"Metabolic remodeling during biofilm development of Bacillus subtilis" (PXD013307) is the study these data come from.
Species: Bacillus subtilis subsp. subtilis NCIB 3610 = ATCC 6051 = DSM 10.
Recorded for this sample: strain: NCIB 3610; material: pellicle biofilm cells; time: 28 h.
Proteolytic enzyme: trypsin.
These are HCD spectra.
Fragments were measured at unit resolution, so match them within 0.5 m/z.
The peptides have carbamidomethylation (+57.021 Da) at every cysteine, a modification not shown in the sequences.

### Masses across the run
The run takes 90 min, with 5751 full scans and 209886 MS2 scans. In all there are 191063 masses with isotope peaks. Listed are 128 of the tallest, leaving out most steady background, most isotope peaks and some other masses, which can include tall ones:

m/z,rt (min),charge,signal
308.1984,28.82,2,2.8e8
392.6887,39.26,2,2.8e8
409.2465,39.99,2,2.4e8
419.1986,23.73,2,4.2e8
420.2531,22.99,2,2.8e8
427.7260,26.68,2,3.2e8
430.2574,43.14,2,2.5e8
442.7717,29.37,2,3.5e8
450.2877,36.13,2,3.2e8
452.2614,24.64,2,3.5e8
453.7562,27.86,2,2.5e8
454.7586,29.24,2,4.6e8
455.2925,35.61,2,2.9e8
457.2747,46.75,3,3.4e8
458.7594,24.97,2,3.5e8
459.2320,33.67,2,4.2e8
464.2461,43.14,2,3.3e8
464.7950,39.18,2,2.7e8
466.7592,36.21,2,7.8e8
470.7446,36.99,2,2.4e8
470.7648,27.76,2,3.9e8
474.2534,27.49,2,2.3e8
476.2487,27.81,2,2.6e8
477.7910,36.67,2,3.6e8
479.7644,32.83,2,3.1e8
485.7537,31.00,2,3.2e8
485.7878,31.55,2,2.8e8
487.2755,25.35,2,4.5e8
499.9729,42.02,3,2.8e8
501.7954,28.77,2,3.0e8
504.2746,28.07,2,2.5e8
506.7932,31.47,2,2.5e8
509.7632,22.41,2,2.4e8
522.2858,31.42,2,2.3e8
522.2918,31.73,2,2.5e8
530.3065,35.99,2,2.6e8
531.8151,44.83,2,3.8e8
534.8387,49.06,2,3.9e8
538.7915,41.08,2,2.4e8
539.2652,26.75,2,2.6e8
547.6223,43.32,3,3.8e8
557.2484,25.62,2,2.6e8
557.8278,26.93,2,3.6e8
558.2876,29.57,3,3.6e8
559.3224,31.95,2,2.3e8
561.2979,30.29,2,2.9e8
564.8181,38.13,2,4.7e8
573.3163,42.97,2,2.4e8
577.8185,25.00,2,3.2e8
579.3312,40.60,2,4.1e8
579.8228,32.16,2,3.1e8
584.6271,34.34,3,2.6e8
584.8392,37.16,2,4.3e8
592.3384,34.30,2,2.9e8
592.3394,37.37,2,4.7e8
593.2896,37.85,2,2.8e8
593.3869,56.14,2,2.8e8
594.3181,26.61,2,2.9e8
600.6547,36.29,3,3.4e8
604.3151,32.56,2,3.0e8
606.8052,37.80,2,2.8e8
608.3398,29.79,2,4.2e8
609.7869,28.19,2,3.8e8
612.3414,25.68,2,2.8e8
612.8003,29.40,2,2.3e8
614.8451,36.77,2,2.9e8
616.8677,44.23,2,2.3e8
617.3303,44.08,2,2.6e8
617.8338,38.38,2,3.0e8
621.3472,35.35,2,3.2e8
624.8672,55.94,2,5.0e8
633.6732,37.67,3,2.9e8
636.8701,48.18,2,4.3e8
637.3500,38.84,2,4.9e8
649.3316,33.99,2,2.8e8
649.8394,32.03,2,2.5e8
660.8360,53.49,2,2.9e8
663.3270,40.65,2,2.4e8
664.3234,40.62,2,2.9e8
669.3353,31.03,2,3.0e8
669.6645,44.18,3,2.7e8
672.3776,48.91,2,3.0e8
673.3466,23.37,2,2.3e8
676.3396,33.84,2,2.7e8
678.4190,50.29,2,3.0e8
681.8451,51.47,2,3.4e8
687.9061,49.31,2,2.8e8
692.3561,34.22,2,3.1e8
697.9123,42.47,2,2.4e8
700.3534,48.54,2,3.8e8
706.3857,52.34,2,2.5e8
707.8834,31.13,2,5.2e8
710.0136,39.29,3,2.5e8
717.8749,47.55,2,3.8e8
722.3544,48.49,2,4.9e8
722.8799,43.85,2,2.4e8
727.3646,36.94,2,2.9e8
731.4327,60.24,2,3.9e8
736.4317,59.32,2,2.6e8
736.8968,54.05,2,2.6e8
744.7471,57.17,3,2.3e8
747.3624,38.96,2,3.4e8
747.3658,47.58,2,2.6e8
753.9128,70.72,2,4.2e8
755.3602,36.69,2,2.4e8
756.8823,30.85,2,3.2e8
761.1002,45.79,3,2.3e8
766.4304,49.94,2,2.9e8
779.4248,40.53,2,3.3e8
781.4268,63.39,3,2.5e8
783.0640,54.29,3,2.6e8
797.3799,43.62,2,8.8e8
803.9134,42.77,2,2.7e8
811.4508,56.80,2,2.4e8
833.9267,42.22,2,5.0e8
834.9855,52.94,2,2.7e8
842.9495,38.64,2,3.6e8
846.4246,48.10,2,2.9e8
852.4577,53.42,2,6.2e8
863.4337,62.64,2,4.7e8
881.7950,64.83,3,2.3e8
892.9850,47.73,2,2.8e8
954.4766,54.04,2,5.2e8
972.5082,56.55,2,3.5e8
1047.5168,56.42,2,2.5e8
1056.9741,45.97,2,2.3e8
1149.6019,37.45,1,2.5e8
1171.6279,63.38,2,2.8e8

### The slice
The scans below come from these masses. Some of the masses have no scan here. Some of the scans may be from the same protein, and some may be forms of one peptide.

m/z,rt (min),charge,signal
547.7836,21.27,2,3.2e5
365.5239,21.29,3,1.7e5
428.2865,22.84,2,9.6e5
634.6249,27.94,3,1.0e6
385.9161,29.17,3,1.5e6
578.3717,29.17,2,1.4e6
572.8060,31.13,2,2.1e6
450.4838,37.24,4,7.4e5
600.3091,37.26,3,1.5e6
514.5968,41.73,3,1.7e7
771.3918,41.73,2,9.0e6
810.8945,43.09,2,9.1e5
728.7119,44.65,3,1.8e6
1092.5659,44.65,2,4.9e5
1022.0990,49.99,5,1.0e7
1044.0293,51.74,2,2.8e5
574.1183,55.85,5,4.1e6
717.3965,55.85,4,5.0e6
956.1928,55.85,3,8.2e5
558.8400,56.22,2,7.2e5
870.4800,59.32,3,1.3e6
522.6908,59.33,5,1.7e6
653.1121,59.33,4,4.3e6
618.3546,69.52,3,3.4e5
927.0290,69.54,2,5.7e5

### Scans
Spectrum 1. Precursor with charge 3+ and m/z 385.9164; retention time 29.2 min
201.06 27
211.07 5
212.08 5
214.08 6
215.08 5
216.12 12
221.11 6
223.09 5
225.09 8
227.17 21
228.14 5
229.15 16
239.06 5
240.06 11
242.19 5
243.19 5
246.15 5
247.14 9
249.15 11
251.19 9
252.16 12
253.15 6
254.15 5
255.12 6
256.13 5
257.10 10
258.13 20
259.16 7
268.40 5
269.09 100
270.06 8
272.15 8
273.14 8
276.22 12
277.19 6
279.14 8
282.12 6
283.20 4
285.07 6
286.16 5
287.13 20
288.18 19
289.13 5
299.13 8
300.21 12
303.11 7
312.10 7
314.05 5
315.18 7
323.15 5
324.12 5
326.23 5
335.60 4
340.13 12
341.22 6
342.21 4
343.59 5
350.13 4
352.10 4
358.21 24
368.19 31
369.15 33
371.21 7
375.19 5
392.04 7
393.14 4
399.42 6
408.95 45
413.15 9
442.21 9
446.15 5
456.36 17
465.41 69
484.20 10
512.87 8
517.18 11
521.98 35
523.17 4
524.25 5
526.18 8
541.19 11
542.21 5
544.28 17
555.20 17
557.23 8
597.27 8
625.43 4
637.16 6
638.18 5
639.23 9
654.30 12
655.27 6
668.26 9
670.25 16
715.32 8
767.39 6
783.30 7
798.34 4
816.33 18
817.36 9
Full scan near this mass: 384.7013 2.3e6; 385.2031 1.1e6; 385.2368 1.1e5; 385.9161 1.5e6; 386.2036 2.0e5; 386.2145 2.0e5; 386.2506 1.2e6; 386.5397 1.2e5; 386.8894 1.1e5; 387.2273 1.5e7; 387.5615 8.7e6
Best candidate: LLITK[Butyryl]AAVEK, probability 85%
Protein: Large ribosomal subunit protein uL4 (rplD, P42921)
Peaks accounted for:
y2 276.22
y3 375.19
y4 446.15
y5 517.18
y6 715.32
y7 816.33
y7^2+ 408.95
y8^2+ 465.41
y9^2+ 521.98
b2 227.17
b3 340.13
b5 639.23
y2-18 258.13
y7 13C 817.36

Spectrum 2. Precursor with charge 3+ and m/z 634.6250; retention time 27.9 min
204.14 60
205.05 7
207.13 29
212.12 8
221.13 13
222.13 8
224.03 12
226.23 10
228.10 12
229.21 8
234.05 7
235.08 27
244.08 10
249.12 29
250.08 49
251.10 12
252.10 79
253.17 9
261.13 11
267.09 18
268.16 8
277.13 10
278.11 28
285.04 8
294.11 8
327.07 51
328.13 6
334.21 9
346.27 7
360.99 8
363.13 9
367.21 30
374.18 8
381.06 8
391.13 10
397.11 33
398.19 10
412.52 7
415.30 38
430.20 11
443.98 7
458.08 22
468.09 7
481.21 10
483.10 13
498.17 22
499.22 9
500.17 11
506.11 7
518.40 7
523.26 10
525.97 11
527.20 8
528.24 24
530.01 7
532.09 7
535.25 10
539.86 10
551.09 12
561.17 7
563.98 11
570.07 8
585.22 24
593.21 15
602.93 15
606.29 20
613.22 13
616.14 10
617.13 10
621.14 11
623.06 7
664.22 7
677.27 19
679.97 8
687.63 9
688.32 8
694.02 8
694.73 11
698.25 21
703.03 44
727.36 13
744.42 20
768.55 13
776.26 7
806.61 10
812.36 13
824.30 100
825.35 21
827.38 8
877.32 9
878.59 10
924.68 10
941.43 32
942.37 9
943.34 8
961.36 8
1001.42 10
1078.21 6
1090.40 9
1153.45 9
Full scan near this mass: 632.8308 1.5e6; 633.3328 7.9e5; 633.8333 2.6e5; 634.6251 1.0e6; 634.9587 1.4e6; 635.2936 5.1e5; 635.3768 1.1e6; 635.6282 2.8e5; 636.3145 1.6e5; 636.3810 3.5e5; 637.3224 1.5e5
Best candidate: HNYIGINEHPNDMYGK, probability 99%
Protein: Tyrosine--tRNA ligase 2 (tyrS2, P25151)
Peaks accounted for:
y2 204.14
y3 367.21
y4 498.17
y4^2+ 250.08
y5 613.22
y6 727.36
y7 824.30
y8 961.36
y9 1090.40
y10^2+ 602.93
y13^2+ 744.42
b2 252.10
b3 415.30
b4 528.24
b5 585.22
b7 812.36
b8 941.43
b9^2+ 539.86
b12^2+ 703.03
b13^2+ 768.55
b15^2+ 878.59
b2-18 234.05
b2-17 235.08
b3-18 397.11
a2 224.03
y8^2+ or y4-17 481.21
b3-18 13C 398.19
y4 13C 499.22
y7 13C 825.35
b8 13C 942.37

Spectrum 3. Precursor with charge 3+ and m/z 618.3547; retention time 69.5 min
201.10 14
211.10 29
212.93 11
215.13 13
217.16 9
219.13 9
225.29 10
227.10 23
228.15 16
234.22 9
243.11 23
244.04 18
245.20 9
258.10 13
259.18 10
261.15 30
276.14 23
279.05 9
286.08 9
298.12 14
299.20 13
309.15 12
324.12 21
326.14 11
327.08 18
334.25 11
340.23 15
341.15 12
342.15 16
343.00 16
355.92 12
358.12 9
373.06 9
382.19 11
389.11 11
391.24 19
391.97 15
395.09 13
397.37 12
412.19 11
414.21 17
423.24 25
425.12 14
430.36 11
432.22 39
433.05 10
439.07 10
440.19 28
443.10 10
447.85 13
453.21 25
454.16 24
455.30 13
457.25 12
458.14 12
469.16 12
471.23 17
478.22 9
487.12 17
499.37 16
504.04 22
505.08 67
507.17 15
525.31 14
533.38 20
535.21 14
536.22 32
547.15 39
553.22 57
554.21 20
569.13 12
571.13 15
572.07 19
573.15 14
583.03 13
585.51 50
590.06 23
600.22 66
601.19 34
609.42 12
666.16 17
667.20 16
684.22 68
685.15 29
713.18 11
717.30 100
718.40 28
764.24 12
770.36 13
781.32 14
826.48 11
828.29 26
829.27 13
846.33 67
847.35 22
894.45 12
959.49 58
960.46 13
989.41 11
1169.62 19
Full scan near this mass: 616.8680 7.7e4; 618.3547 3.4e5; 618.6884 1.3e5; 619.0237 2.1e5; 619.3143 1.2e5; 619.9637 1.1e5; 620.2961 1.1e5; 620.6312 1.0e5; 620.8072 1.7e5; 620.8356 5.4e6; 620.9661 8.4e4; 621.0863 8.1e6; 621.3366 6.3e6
Best candidate: QVVILMPLLEGLDGVEK, probability 99%
Protein: Tyrosine--tRNA ligase 2 (tyrS2, P25151)
Peaks accounted for:
y2 276.14
y4 432.22
y5 547.15
y7 717.30
y8 846.33
y9 959.49
y11 1169.62
y11^2+ 585.51
b3 327.08
b4 440.19
b5 553.22
b6 684.22
b7 781.32
b8 894.45
b8^2+ 447.85
b3-18 309.15
y4 13C 433.05
b5 13C 554.21
b6 13C 685.15
y7 13C 718.40
y8 13C 847.35
y9 13C 960.46

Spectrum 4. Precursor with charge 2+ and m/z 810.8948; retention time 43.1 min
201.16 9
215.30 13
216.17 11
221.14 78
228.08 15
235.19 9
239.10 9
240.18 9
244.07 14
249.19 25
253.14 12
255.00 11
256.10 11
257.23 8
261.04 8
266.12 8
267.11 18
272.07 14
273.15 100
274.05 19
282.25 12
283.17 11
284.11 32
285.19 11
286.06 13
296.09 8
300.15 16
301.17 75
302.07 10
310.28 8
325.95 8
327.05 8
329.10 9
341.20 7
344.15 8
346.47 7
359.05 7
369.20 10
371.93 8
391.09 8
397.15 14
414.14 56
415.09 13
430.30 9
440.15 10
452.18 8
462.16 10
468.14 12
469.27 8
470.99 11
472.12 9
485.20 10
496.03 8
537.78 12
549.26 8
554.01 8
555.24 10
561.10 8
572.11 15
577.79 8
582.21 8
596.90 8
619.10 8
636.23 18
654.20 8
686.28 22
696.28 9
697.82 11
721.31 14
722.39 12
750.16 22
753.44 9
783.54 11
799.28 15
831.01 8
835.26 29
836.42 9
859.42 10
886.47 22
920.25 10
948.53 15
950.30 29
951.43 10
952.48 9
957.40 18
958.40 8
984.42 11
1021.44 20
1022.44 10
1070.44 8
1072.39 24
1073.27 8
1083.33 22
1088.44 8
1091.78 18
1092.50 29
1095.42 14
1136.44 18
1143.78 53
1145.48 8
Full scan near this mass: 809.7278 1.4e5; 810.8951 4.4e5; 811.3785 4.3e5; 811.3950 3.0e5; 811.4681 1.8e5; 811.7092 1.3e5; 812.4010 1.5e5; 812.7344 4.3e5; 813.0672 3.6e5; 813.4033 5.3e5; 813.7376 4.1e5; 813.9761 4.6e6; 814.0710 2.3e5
Best candidate: NWLADASLNGSGM[Oxidation]LR, probability 99%
Protein: Probable metallo-hydrolase YqgX (yqgX, P54501)
Peaks accounted for:
y6 636.23
y7 750.16
y9 950.30
y10 1021.44
y11 1136.44
b2 301.17
b3 414.14
b4 485.20
b2-17 284.11
b3-17 397.15
b4-17 468.14
b5-18 582.21
b6-17 654.20
a2 273.15
b3 13C 415.09
y9 13C 951.43
y10 13C 1022.44

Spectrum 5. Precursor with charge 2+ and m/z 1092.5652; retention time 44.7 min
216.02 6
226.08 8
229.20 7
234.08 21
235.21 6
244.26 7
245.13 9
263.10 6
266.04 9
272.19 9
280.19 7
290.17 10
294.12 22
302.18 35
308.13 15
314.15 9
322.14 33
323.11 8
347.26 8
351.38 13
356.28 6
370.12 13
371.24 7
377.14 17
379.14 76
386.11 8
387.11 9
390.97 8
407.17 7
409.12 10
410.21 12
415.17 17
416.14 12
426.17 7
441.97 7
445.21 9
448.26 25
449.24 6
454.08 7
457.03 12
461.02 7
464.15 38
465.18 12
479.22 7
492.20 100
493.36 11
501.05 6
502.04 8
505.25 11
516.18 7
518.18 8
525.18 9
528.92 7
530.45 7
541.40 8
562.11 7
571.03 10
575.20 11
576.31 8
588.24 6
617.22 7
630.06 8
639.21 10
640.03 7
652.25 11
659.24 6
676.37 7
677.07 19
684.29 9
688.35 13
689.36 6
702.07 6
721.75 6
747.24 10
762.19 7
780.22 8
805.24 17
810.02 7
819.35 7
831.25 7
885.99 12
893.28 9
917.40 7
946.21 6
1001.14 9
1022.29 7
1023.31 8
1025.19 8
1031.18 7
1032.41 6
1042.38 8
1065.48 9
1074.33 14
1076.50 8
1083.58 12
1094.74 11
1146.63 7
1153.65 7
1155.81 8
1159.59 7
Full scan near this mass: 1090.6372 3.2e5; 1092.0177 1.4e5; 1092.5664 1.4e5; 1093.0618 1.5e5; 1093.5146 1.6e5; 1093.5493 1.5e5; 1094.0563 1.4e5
Best candidate: IAHGLPVGGDLEYADEVTLSK, probability 99%
Protein: Recombination protein RecR (recR, P24277)
Peaks accounted for:
y2 234.08
y3 347.26
y4 448.26
y6 676.37
b3 322.14
b4 379.14
b5 492.20
b7 688.35
b10 917.40
b12 1159.59
y2-18 216.02
y6-17 659.24
a3 294.12
a5 464.15
p-18^2+ 1083.58
y4 13C 449.24
b5 13C 493.36
b7 13C 689.36

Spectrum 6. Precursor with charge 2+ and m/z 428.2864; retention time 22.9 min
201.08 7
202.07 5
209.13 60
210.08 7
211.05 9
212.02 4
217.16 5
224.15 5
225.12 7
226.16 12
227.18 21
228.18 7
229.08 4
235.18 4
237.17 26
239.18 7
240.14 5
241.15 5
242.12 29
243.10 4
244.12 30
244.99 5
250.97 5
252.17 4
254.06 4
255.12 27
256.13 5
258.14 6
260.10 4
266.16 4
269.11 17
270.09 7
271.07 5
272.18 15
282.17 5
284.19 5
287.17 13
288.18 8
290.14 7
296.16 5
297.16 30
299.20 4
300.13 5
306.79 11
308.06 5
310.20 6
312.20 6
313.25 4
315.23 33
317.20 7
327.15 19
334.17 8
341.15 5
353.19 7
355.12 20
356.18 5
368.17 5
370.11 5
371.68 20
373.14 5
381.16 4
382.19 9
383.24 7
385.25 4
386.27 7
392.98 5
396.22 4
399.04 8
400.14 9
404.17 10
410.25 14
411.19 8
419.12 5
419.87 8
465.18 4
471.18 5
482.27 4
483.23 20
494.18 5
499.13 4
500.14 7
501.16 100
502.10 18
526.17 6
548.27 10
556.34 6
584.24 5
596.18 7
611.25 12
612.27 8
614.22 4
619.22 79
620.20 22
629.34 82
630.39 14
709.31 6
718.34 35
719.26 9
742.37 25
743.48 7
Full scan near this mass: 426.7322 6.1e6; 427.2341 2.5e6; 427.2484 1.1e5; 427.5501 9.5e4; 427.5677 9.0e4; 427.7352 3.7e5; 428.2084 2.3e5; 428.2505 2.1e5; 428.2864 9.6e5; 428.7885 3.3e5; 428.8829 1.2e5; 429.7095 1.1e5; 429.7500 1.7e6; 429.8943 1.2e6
Best candidate: LLKPSGIK, probability 99%
Protein: Recombination protein RecR (recR, P24277)
Peaks accounted for:
y2 260.10
y3 317.20
y4 404.17
y5 501.16
y6 629.34
y6^2+ 315.23
y7 742.37
y7^2+ 371.68
b2 227.18
b3 355.12
b7 709.31
y2-18 242.12
y3-17 300.13
y5-18 483.23
y6-18 611.25
b2-18 209.13
a3 327.15
b3 13C 356.18
y5 13C 502.10
y6 13C 630.39
y7 13C 743.48

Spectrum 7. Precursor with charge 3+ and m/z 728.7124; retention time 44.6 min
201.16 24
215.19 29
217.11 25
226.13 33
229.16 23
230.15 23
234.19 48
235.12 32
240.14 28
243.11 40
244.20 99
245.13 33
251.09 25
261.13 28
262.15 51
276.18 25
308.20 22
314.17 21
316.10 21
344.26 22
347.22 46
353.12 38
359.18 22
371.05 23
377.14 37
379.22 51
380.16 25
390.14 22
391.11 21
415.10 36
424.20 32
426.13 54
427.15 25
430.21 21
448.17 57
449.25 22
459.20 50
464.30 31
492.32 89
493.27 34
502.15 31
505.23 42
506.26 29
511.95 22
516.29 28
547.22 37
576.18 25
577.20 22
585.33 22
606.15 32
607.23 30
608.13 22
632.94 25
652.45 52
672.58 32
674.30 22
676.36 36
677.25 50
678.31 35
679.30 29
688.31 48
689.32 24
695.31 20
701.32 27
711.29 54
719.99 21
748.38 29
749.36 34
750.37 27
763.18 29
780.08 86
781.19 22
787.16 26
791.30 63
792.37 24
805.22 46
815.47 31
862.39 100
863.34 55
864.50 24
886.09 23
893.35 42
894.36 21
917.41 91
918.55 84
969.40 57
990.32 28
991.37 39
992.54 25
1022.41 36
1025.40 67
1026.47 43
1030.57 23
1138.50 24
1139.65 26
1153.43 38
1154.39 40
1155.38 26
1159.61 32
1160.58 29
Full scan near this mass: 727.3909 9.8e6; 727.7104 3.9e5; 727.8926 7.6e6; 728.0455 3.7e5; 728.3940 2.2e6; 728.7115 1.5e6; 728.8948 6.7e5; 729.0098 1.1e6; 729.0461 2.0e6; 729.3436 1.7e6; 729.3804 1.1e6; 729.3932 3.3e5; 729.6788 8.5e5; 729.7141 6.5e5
The same neutral mass as scan 5, in a different charge state and at about the same time. The peaks in common include scan 5's b5, b7, b10, b12, y2, y3, y4 and y6.
Best candidate: IAHGLPVGGDLEYADEVTLSK, probability 99%
Protein: Recombination protein RecR (recR, P24277)
Peaks accounted for:
y2 234.19
y3 347.22
y4 448.17
y5 547.22
y6 676.36
y7 791.30
y8 862.39
y9 1025.40
y10 1154.39
b4 379.22
b5 492.32
b7 688.31
b10 917.41
b10^2+ 459.20
b11 1030.57
b12 1159.61
y2-17 217.11
y4-18 430.21
y4 13C 449.25
b5 13C 493.27
b7 13C 689.32
y7 13C 792.37
y8 13C 863.34
y9 13C 1026.47
y10 13C 1155.38
b12 13C 1160.58

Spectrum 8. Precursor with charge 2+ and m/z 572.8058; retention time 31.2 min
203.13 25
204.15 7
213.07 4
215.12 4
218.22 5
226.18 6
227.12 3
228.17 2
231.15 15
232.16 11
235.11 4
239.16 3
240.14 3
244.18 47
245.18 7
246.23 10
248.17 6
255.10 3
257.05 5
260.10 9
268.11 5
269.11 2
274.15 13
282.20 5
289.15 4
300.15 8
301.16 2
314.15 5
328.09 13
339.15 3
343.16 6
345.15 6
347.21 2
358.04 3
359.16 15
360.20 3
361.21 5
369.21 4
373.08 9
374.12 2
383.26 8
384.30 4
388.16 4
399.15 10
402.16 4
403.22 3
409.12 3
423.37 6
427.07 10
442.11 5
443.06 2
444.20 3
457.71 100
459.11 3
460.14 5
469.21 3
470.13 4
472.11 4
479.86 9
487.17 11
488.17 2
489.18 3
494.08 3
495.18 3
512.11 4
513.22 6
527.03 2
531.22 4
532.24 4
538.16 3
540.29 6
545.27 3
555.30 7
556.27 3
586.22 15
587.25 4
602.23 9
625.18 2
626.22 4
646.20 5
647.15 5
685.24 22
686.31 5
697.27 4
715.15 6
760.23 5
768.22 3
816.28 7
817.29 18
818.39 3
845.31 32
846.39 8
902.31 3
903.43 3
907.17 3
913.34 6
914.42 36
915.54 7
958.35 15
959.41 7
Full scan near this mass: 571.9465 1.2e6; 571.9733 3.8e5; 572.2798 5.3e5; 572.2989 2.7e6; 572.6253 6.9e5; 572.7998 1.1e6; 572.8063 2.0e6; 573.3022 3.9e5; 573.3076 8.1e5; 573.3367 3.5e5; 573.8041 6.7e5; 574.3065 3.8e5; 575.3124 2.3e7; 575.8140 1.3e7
Best candidate: SVICVVQDPK, probability 99%
Protein: Recombination protein RecR (recR, P24277)
Peaks accounted for:
y2 244.18
y3 359.16
y4 487.17
y5 586.22
y6 685.24
y7 845.31
y8 958.35
y8^2+ 479.86
b3 300.15
b4 460.14
y4-17 470.13
b4-18 442.11
y3 13C 360.20
y4 13C 488.17
y5 13C 587.25
y6 13C 686.31
y7 13C 846.39
y8 13C 959.41

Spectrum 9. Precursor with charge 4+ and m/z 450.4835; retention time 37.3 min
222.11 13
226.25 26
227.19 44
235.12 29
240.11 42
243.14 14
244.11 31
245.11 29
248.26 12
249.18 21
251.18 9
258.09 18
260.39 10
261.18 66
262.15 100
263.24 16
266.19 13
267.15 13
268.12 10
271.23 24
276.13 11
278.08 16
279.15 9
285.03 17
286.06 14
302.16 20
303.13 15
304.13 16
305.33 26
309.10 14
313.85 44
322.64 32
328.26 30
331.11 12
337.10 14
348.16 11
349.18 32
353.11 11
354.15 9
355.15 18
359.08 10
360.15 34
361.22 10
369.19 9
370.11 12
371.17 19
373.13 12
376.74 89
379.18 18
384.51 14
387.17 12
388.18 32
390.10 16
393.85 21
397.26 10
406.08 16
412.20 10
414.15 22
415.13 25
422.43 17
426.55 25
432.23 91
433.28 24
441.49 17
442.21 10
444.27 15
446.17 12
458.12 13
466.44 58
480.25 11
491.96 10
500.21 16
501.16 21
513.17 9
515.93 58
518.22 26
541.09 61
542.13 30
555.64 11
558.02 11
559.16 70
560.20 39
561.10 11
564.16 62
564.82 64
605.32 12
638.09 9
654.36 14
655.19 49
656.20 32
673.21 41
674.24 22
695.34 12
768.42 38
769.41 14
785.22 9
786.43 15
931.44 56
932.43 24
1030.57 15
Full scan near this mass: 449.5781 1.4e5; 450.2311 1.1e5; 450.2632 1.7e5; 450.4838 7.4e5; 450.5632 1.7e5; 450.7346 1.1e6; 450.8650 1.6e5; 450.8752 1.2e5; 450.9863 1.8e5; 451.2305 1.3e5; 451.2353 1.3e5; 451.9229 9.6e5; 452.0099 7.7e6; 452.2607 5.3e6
Best candidate: EKWDIPVYLHQNEK, probability 99%
Protein: Probable metallo-hydrolase YqgX (yqgX, P54501)
Peaks accounted for:
y2 276.13
y3 390.10
y4 518.22
y5 655.19
y6 768.42
y7 931.44
y7^2+ 466.44
y8 1030.57
y8^2+ 515.93
y9^2+ 564.16
y9^3+ 376.74
b3 444.27
b4 559.16
b2-18 240.11
b2 or y2-18 258.09
p-18^4+ 446.17
y7 13C 932.43

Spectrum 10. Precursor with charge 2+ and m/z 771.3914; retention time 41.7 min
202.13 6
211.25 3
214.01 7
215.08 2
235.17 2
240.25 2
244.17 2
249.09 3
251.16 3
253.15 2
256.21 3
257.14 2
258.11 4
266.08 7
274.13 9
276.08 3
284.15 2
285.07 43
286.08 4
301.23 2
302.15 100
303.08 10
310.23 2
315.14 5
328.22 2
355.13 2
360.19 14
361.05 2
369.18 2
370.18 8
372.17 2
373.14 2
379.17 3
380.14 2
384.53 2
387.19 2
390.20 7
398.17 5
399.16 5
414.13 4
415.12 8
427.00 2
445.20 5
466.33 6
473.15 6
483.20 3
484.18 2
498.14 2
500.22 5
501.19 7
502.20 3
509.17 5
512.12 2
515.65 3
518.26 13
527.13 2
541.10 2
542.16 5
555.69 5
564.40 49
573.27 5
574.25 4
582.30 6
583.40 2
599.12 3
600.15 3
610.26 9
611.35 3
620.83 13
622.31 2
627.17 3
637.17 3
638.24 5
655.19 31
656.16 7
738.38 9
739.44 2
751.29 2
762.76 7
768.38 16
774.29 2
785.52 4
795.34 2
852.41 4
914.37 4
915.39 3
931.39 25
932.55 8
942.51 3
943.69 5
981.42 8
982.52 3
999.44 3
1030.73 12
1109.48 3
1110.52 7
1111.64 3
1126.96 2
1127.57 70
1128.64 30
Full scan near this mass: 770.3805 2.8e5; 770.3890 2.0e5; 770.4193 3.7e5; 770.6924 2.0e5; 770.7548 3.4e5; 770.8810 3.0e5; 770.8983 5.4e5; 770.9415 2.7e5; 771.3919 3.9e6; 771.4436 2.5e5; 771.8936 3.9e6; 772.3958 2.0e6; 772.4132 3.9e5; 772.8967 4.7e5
Relative to scan 9, this peptide measures about 257.14 Da lighter. Recurring here: that scan's y2, y3, y4, y5, y6, y7 and y9^2+. Shifted by that mass: scan 9's b4 to 302.15 (b2 here).
Best candidate: WDIPVYLHQNEK, probability 99%
Protein: Probable metallo-hydrolase YqgX (yqgX, P54501)
Peaks accounted for:
y2 276.08
y3 390.20
y4 518.26
y5 655.19
y6 768.38
y7 931.39
y9 1127.57
y9^2+ 564.40
y10^2+ 620.83
b2 302.15
b3 415.12
b5 611.35
y2-18 258.11
y3-18 372.17
y4-18 500.22
y4-17 501.19
y5-17 638.24
y9-17 1110.52
a2 274.13
a3 387.19
y4-17 13C 502.20
y5 13C 656.16
y7 13C 932.55
y9-17 13C 1111.64
y9 13C 1128.64

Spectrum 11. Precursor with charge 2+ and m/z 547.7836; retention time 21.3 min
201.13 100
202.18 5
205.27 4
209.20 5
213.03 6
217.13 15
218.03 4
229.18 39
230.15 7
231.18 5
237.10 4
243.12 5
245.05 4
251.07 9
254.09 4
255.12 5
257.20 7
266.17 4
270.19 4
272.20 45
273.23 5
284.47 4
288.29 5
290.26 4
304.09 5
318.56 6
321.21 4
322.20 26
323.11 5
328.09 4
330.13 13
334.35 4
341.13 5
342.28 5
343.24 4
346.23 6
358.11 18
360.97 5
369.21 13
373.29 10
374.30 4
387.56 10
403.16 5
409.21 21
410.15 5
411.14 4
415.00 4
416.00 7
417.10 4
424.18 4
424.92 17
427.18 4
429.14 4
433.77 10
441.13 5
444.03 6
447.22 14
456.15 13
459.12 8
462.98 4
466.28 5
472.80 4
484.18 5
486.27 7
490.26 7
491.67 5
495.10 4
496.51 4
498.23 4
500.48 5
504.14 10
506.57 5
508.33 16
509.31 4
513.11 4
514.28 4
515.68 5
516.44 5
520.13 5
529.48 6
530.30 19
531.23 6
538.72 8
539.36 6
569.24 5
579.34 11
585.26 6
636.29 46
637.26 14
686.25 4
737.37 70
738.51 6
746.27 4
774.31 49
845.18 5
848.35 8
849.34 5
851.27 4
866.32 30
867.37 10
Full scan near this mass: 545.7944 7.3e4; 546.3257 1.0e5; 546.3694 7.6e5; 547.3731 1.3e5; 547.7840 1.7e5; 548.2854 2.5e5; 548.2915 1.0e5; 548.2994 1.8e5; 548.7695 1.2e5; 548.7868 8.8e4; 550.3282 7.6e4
Best candidate: DLETGAVHPR, probability 99%
Protein: Tyrosine--tRNA ligase 2 (tyrS2, P25151)
Peaks accounted for:
y2 272.20
y3 409.21
y4 508.33
y5 579.34
y6 636.29
y7 737.37
y7^2+ 369.21
y8 866.32
y8^2+ 433.77
b2 229.18
b3 358.11
b4 459.12
b7 686.25
y2-17 255.12
b5-18 498.23
b6-18 569.24
a2 201.13
a3 330.13
p-18^2+ 538.72
y3 13C 410.15
y4 13C 509.31
y6 13C 637.26
y7 13C 738.51
y8 13C 867.37

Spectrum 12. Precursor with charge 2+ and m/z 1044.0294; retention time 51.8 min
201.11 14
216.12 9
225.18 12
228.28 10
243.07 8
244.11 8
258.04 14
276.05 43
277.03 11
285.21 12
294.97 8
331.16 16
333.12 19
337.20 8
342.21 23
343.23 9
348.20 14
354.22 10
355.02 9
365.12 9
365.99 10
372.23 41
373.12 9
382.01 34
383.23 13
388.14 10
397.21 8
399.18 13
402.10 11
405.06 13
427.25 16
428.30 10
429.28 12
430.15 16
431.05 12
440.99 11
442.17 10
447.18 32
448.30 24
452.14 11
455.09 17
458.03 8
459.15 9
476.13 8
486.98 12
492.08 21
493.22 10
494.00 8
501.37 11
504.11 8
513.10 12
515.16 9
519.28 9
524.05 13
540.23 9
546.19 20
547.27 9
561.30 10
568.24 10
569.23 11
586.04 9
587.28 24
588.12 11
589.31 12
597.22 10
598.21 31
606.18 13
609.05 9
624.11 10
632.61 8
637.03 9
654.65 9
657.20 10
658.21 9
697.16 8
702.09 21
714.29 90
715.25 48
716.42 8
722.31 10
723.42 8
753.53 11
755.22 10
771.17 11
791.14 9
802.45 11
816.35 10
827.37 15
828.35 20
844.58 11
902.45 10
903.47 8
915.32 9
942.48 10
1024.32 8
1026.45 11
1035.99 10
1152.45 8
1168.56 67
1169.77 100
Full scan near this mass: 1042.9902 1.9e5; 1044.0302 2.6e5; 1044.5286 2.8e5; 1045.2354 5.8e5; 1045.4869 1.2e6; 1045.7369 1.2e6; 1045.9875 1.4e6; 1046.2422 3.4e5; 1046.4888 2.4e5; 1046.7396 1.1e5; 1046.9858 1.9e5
Best candidate: TVFQENSLPEDIPAVNWK, probability 99%
Protein: Tyrosine--tRNA ligase 2 (tyrS2, P25151)
Peaks accounted for:
y2 333.12
y3 447.18
y4 546.19
y6 714.29
y7 827.37
y8 942.48
y10 1168.56
b2 201.11
b3 348.20
b4 476.13
y3-17 430.15
b4-18 458.03
b4-17 459.15
b5-18 587.28
b8-17 902.45
y4 13C 547.27
y6 13C 715.25

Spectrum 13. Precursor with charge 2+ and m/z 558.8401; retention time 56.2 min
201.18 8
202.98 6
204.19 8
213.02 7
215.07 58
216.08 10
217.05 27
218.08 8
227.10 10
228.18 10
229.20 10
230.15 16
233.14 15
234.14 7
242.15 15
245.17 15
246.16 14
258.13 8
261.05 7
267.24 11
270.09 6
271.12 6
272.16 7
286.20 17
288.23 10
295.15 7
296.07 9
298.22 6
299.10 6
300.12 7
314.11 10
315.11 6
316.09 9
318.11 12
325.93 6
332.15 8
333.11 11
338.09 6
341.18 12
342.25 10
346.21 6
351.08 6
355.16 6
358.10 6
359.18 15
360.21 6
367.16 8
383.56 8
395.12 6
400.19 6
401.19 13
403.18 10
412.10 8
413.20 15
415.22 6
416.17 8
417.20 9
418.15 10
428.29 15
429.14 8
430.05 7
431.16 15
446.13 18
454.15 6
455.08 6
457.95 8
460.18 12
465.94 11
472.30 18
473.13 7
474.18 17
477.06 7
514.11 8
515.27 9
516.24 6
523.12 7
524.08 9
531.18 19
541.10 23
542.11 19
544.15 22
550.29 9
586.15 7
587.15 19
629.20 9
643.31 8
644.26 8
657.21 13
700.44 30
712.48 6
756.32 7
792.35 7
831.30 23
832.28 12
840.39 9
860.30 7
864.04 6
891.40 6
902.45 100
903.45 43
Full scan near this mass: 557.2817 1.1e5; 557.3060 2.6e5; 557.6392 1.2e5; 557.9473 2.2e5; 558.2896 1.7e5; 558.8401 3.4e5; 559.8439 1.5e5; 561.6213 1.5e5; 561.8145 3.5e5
Best candidate: TIAMIDLLVK, probability 99%
Protein: Tyrosine--tRNA ligase 2 (tyrS2, P25151)
Peaks accounted for:
y2 246.16
y3 359.18
y4 472.30
y6 700.44
y7 831.30
y7^2+ 416.17
y8 902.45
b2 215.07
b3 286.20
b4 417.20
y3-18 341.18
a3 258.13
y4 13C 473.13
y7 13C 832.28
y8 13C 903.45

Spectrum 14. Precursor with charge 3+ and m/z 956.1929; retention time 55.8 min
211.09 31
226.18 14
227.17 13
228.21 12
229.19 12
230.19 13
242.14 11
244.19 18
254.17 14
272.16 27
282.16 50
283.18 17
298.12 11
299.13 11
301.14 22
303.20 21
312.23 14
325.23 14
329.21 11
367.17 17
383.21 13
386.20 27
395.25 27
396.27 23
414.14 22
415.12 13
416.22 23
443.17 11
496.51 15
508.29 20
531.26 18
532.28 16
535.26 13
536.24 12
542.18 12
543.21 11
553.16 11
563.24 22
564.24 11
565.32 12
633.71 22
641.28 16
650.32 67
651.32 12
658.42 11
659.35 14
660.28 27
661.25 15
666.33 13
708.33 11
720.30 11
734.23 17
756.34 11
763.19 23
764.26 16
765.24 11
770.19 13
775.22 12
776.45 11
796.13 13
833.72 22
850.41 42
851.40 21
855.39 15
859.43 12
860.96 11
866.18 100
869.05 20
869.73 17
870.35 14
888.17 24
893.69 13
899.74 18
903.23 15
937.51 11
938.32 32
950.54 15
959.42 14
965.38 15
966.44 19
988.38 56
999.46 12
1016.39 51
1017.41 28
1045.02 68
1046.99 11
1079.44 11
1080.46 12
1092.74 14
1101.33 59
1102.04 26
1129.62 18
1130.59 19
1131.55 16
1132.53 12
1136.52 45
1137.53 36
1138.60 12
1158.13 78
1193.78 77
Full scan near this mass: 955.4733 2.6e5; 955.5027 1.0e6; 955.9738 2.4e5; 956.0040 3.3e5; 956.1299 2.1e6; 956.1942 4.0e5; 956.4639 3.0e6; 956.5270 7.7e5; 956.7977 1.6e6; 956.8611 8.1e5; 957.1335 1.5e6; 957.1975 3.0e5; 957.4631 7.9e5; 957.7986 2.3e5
Best candidate: GLTPLAILLTHAHFDHIGALDEVREK, probability 99%
Protein: Probable metallo-hydrolase YqgX (yqgX, P54501)
Peaks accounted for:
y4 531.26
y5 660.28
y6 775.22
y8 959.42
y9 1016.39
y10 1129.62
y15^2+ 869.05
y17^2+ 988.38
y18^2+ 1045.02
y19^2+ 1101.33
y23^3+ 866.18
b3 272.16
b6 553.16
b7 666.33
b11 1130.59
b16^2+ 869.73
b6-18 535.26
y5 13C 661.25
y9 13C 1017.41
b11 13C 1131.55

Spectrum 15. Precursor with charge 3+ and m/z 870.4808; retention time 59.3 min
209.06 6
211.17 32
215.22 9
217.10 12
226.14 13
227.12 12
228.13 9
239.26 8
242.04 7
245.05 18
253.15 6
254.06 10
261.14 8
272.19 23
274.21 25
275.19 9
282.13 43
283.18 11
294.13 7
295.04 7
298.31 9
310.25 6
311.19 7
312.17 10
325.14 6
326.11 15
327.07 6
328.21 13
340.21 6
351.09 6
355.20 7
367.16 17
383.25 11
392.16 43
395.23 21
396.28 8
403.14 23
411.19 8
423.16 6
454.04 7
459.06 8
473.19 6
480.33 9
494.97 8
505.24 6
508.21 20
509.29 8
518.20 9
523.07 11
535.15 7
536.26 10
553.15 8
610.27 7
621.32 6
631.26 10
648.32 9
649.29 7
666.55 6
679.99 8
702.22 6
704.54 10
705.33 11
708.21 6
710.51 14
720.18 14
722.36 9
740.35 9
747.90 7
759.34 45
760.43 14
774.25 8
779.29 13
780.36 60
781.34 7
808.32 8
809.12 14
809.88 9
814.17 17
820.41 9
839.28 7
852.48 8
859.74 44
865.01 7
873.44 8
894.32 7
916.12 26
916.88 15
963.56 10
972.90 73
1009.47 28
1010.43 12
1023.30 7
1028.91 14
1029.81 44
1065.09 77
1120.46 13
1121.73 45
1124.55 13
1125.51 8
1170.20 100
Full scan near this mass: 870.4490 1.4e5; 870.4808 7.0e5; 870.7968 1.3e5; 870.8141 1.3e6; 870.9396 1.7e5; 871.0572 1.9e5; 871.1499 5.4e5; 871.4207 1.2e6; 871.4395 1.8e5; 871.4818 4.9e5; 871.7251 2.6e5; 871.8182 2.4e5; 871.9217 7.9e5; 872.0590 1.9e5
Relative to scan 14, the neutral mass is about 257.14 Da lighter. Shared peaks include scan 14's b3 and b6. Shifted by that mass: scan 14's y4 to 274.21 (y2 here), y5 to 403.14 (y3 here), y6 to 518.20 (y4 here), y8 to 702.22 (y6 here), y9 to 759.34 (y7 here).
Best candidate: GLTPLAILLTHAHFDHIGALDEVR, probability 99%
Protein: Probable metallo-hydrolase YqgX (yqgX, P54501)
Peaks accounted for:
y2 274.21
y3 403.14
y4 518.20
y5 631.26
y6 702.22
y7 759.34
y9 1009.47
y9^2+ 505.24
y10 1124.55
y12^2+ 705.33
y13^2+ 740.35
y14^2+ 809.12
y15^2+ 859.74
y16^2+ 916.12
y17^2+ 972.90
y18^2+ 1028.91
y21^3+ 780.36
b3 272.19
b6 553.15
b3-18 254.06
b7-18 648.32
y7 13C 760.43
y9 13C 1010.43
y10 13C 1125.51

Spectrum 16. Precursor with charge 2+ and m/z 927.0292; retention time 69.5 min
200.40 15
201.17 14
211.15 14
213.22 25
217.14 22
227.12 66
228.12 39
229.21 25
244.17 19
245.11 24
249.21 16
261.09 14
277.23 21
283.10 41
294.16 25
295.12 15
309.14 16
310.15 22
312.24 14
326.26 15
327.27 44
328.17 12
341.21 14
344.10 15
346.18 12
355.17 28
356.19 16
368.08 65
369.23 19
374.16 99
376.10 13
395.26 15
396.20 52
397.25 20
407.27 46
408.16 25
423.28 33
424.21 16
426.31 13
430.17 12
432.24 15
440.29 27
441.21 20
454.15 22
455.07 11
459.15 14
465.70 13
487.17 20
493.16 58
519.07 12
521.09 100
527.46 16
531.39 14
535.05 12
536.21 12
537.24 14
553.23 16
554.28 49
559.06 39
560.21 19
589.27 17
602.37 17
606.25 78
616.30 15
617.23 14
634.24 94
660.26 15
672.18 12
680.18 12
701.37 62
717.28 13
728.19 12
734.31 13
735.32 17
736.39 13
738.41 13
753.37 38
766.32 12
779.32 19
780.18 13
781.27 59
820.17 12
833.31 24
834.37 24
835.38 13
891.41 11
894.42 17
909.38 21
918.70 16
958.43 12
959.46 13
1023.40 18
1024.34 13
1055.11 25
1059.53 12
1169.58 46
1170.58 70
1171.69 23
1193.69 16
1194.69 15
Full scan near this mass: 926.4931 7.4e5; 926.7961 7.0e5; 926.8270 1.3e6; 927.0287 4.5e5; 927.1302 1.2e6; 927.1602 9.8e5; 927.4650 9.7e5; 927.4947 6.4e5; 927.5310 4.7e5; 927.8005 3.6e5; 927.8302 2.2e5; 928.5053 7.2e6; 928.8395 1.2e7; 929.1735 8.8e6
Same neutral mass as scan 3, in a different charge state and at about the same time. Shared peaks include that scan's b3, b4, b5, y4, y7, y9 and y11.
Best candidate: QVVILMPLLEGLDGVEK, probability 95%
Protein: Tyrosine--tRNA ligase 2 (tyrS2, P25151)
Peaks accounted for:
y4 432.24
y6 660.26
y7 717.28
y9 959.46
y11 1169.58
b3 327.27
b4 440.29
b5 553.23
b11 1193.69
b2-17 211.15
b3-18 309.14
b3-17 310.15
b4-17 423.28
b11 13C 1194.69

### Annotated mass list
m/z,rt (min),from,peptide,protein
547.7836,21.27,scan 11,DLETGAVHPR,tyrS2
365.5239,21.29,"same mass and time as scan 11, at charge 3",DLETGAVHPR,tyrS2
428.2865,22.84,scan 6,LLKPSGIK,recR
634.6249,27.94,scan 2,HNYIGINEHPNDMYGK,tyrS2
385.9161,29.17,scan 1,LLITK[Butyryl]AAVEK,rplD
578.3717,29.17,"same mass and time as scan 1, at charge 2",LLITK[Butyryl]AAVEK,rplD
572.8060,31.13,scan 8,SVICVVQDPK,recR
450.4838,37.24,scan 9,EKWDIPVYLHQNEK,yqgX
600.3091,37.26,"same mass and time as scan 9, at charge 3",EKWDIPVYLHQNEK,yqgX
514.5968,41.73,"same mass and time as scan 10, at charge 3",WDIPVYLHQNEK,yqgX
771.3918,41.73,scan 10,WDIPVYLHQNEK,yqgX
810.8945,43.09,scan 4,NWLADASLNGSGM[Oxidation]LR,yqgX
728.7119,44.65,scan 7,IAHGLPVGGDLEYADEVTLSK,recR
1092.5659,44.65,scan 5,IAHGLPVGGDLEYADEVTLSK,recR
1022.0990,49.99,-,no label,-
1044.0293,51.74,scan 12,TVFQENSLPEDIPAVNWK,tyrS2
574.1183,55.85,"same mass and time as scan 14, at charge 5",GLTPLAILLTHAHFDHIGALDEVREK,yqgX
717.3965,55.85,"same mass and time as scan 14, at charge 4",GLTPLAILLTHAHFDHIGALDEVREK,yqgX
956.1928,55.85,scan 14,GLTPLAILLTHAHFDHIGALDEVREK,yqgX
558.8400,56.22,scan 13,TIAMIDLLVK,tyrS2
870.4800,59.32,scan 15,GLTPLAILLTHAHFDHIGALDEVR,yqgX
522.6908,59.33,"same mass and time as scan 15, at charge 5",GLTPLAILLTHAHFDHIGALDEVR,yqgX
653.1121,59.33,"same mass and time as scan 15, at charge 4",GLTPLAILLTHAHFDHIGALDEVR,yqgX
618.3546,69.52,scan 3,QVVILMPLLEGLDGVEK,tyrS2
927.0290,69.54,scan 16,QVVILMPLLEGLDGVEK,tyrS2

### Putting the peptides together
- Scans 2, 3, 11, 12, 13 and 16: 5 peptides of Tyrosine--tRNA ligase 2 (tyrS2, P25151). These scans cover residues 226-242, 248-263, 293-302, 331-348 and 352-361 of its 413 residues.
- Scans 4, 9, 10, 14 and 15: 5 peptides of Probable metallo-hydrolase YqgX (yqgX, P54501). These scans cover residues 44-96 of its 211 residues.
- Scans 5, 6, 7 and 8: 3 peptides of Recombination protein RecR (recR, P24277). These scans cover residues 80-89, 159-166 and 170-190 of its 198 residues.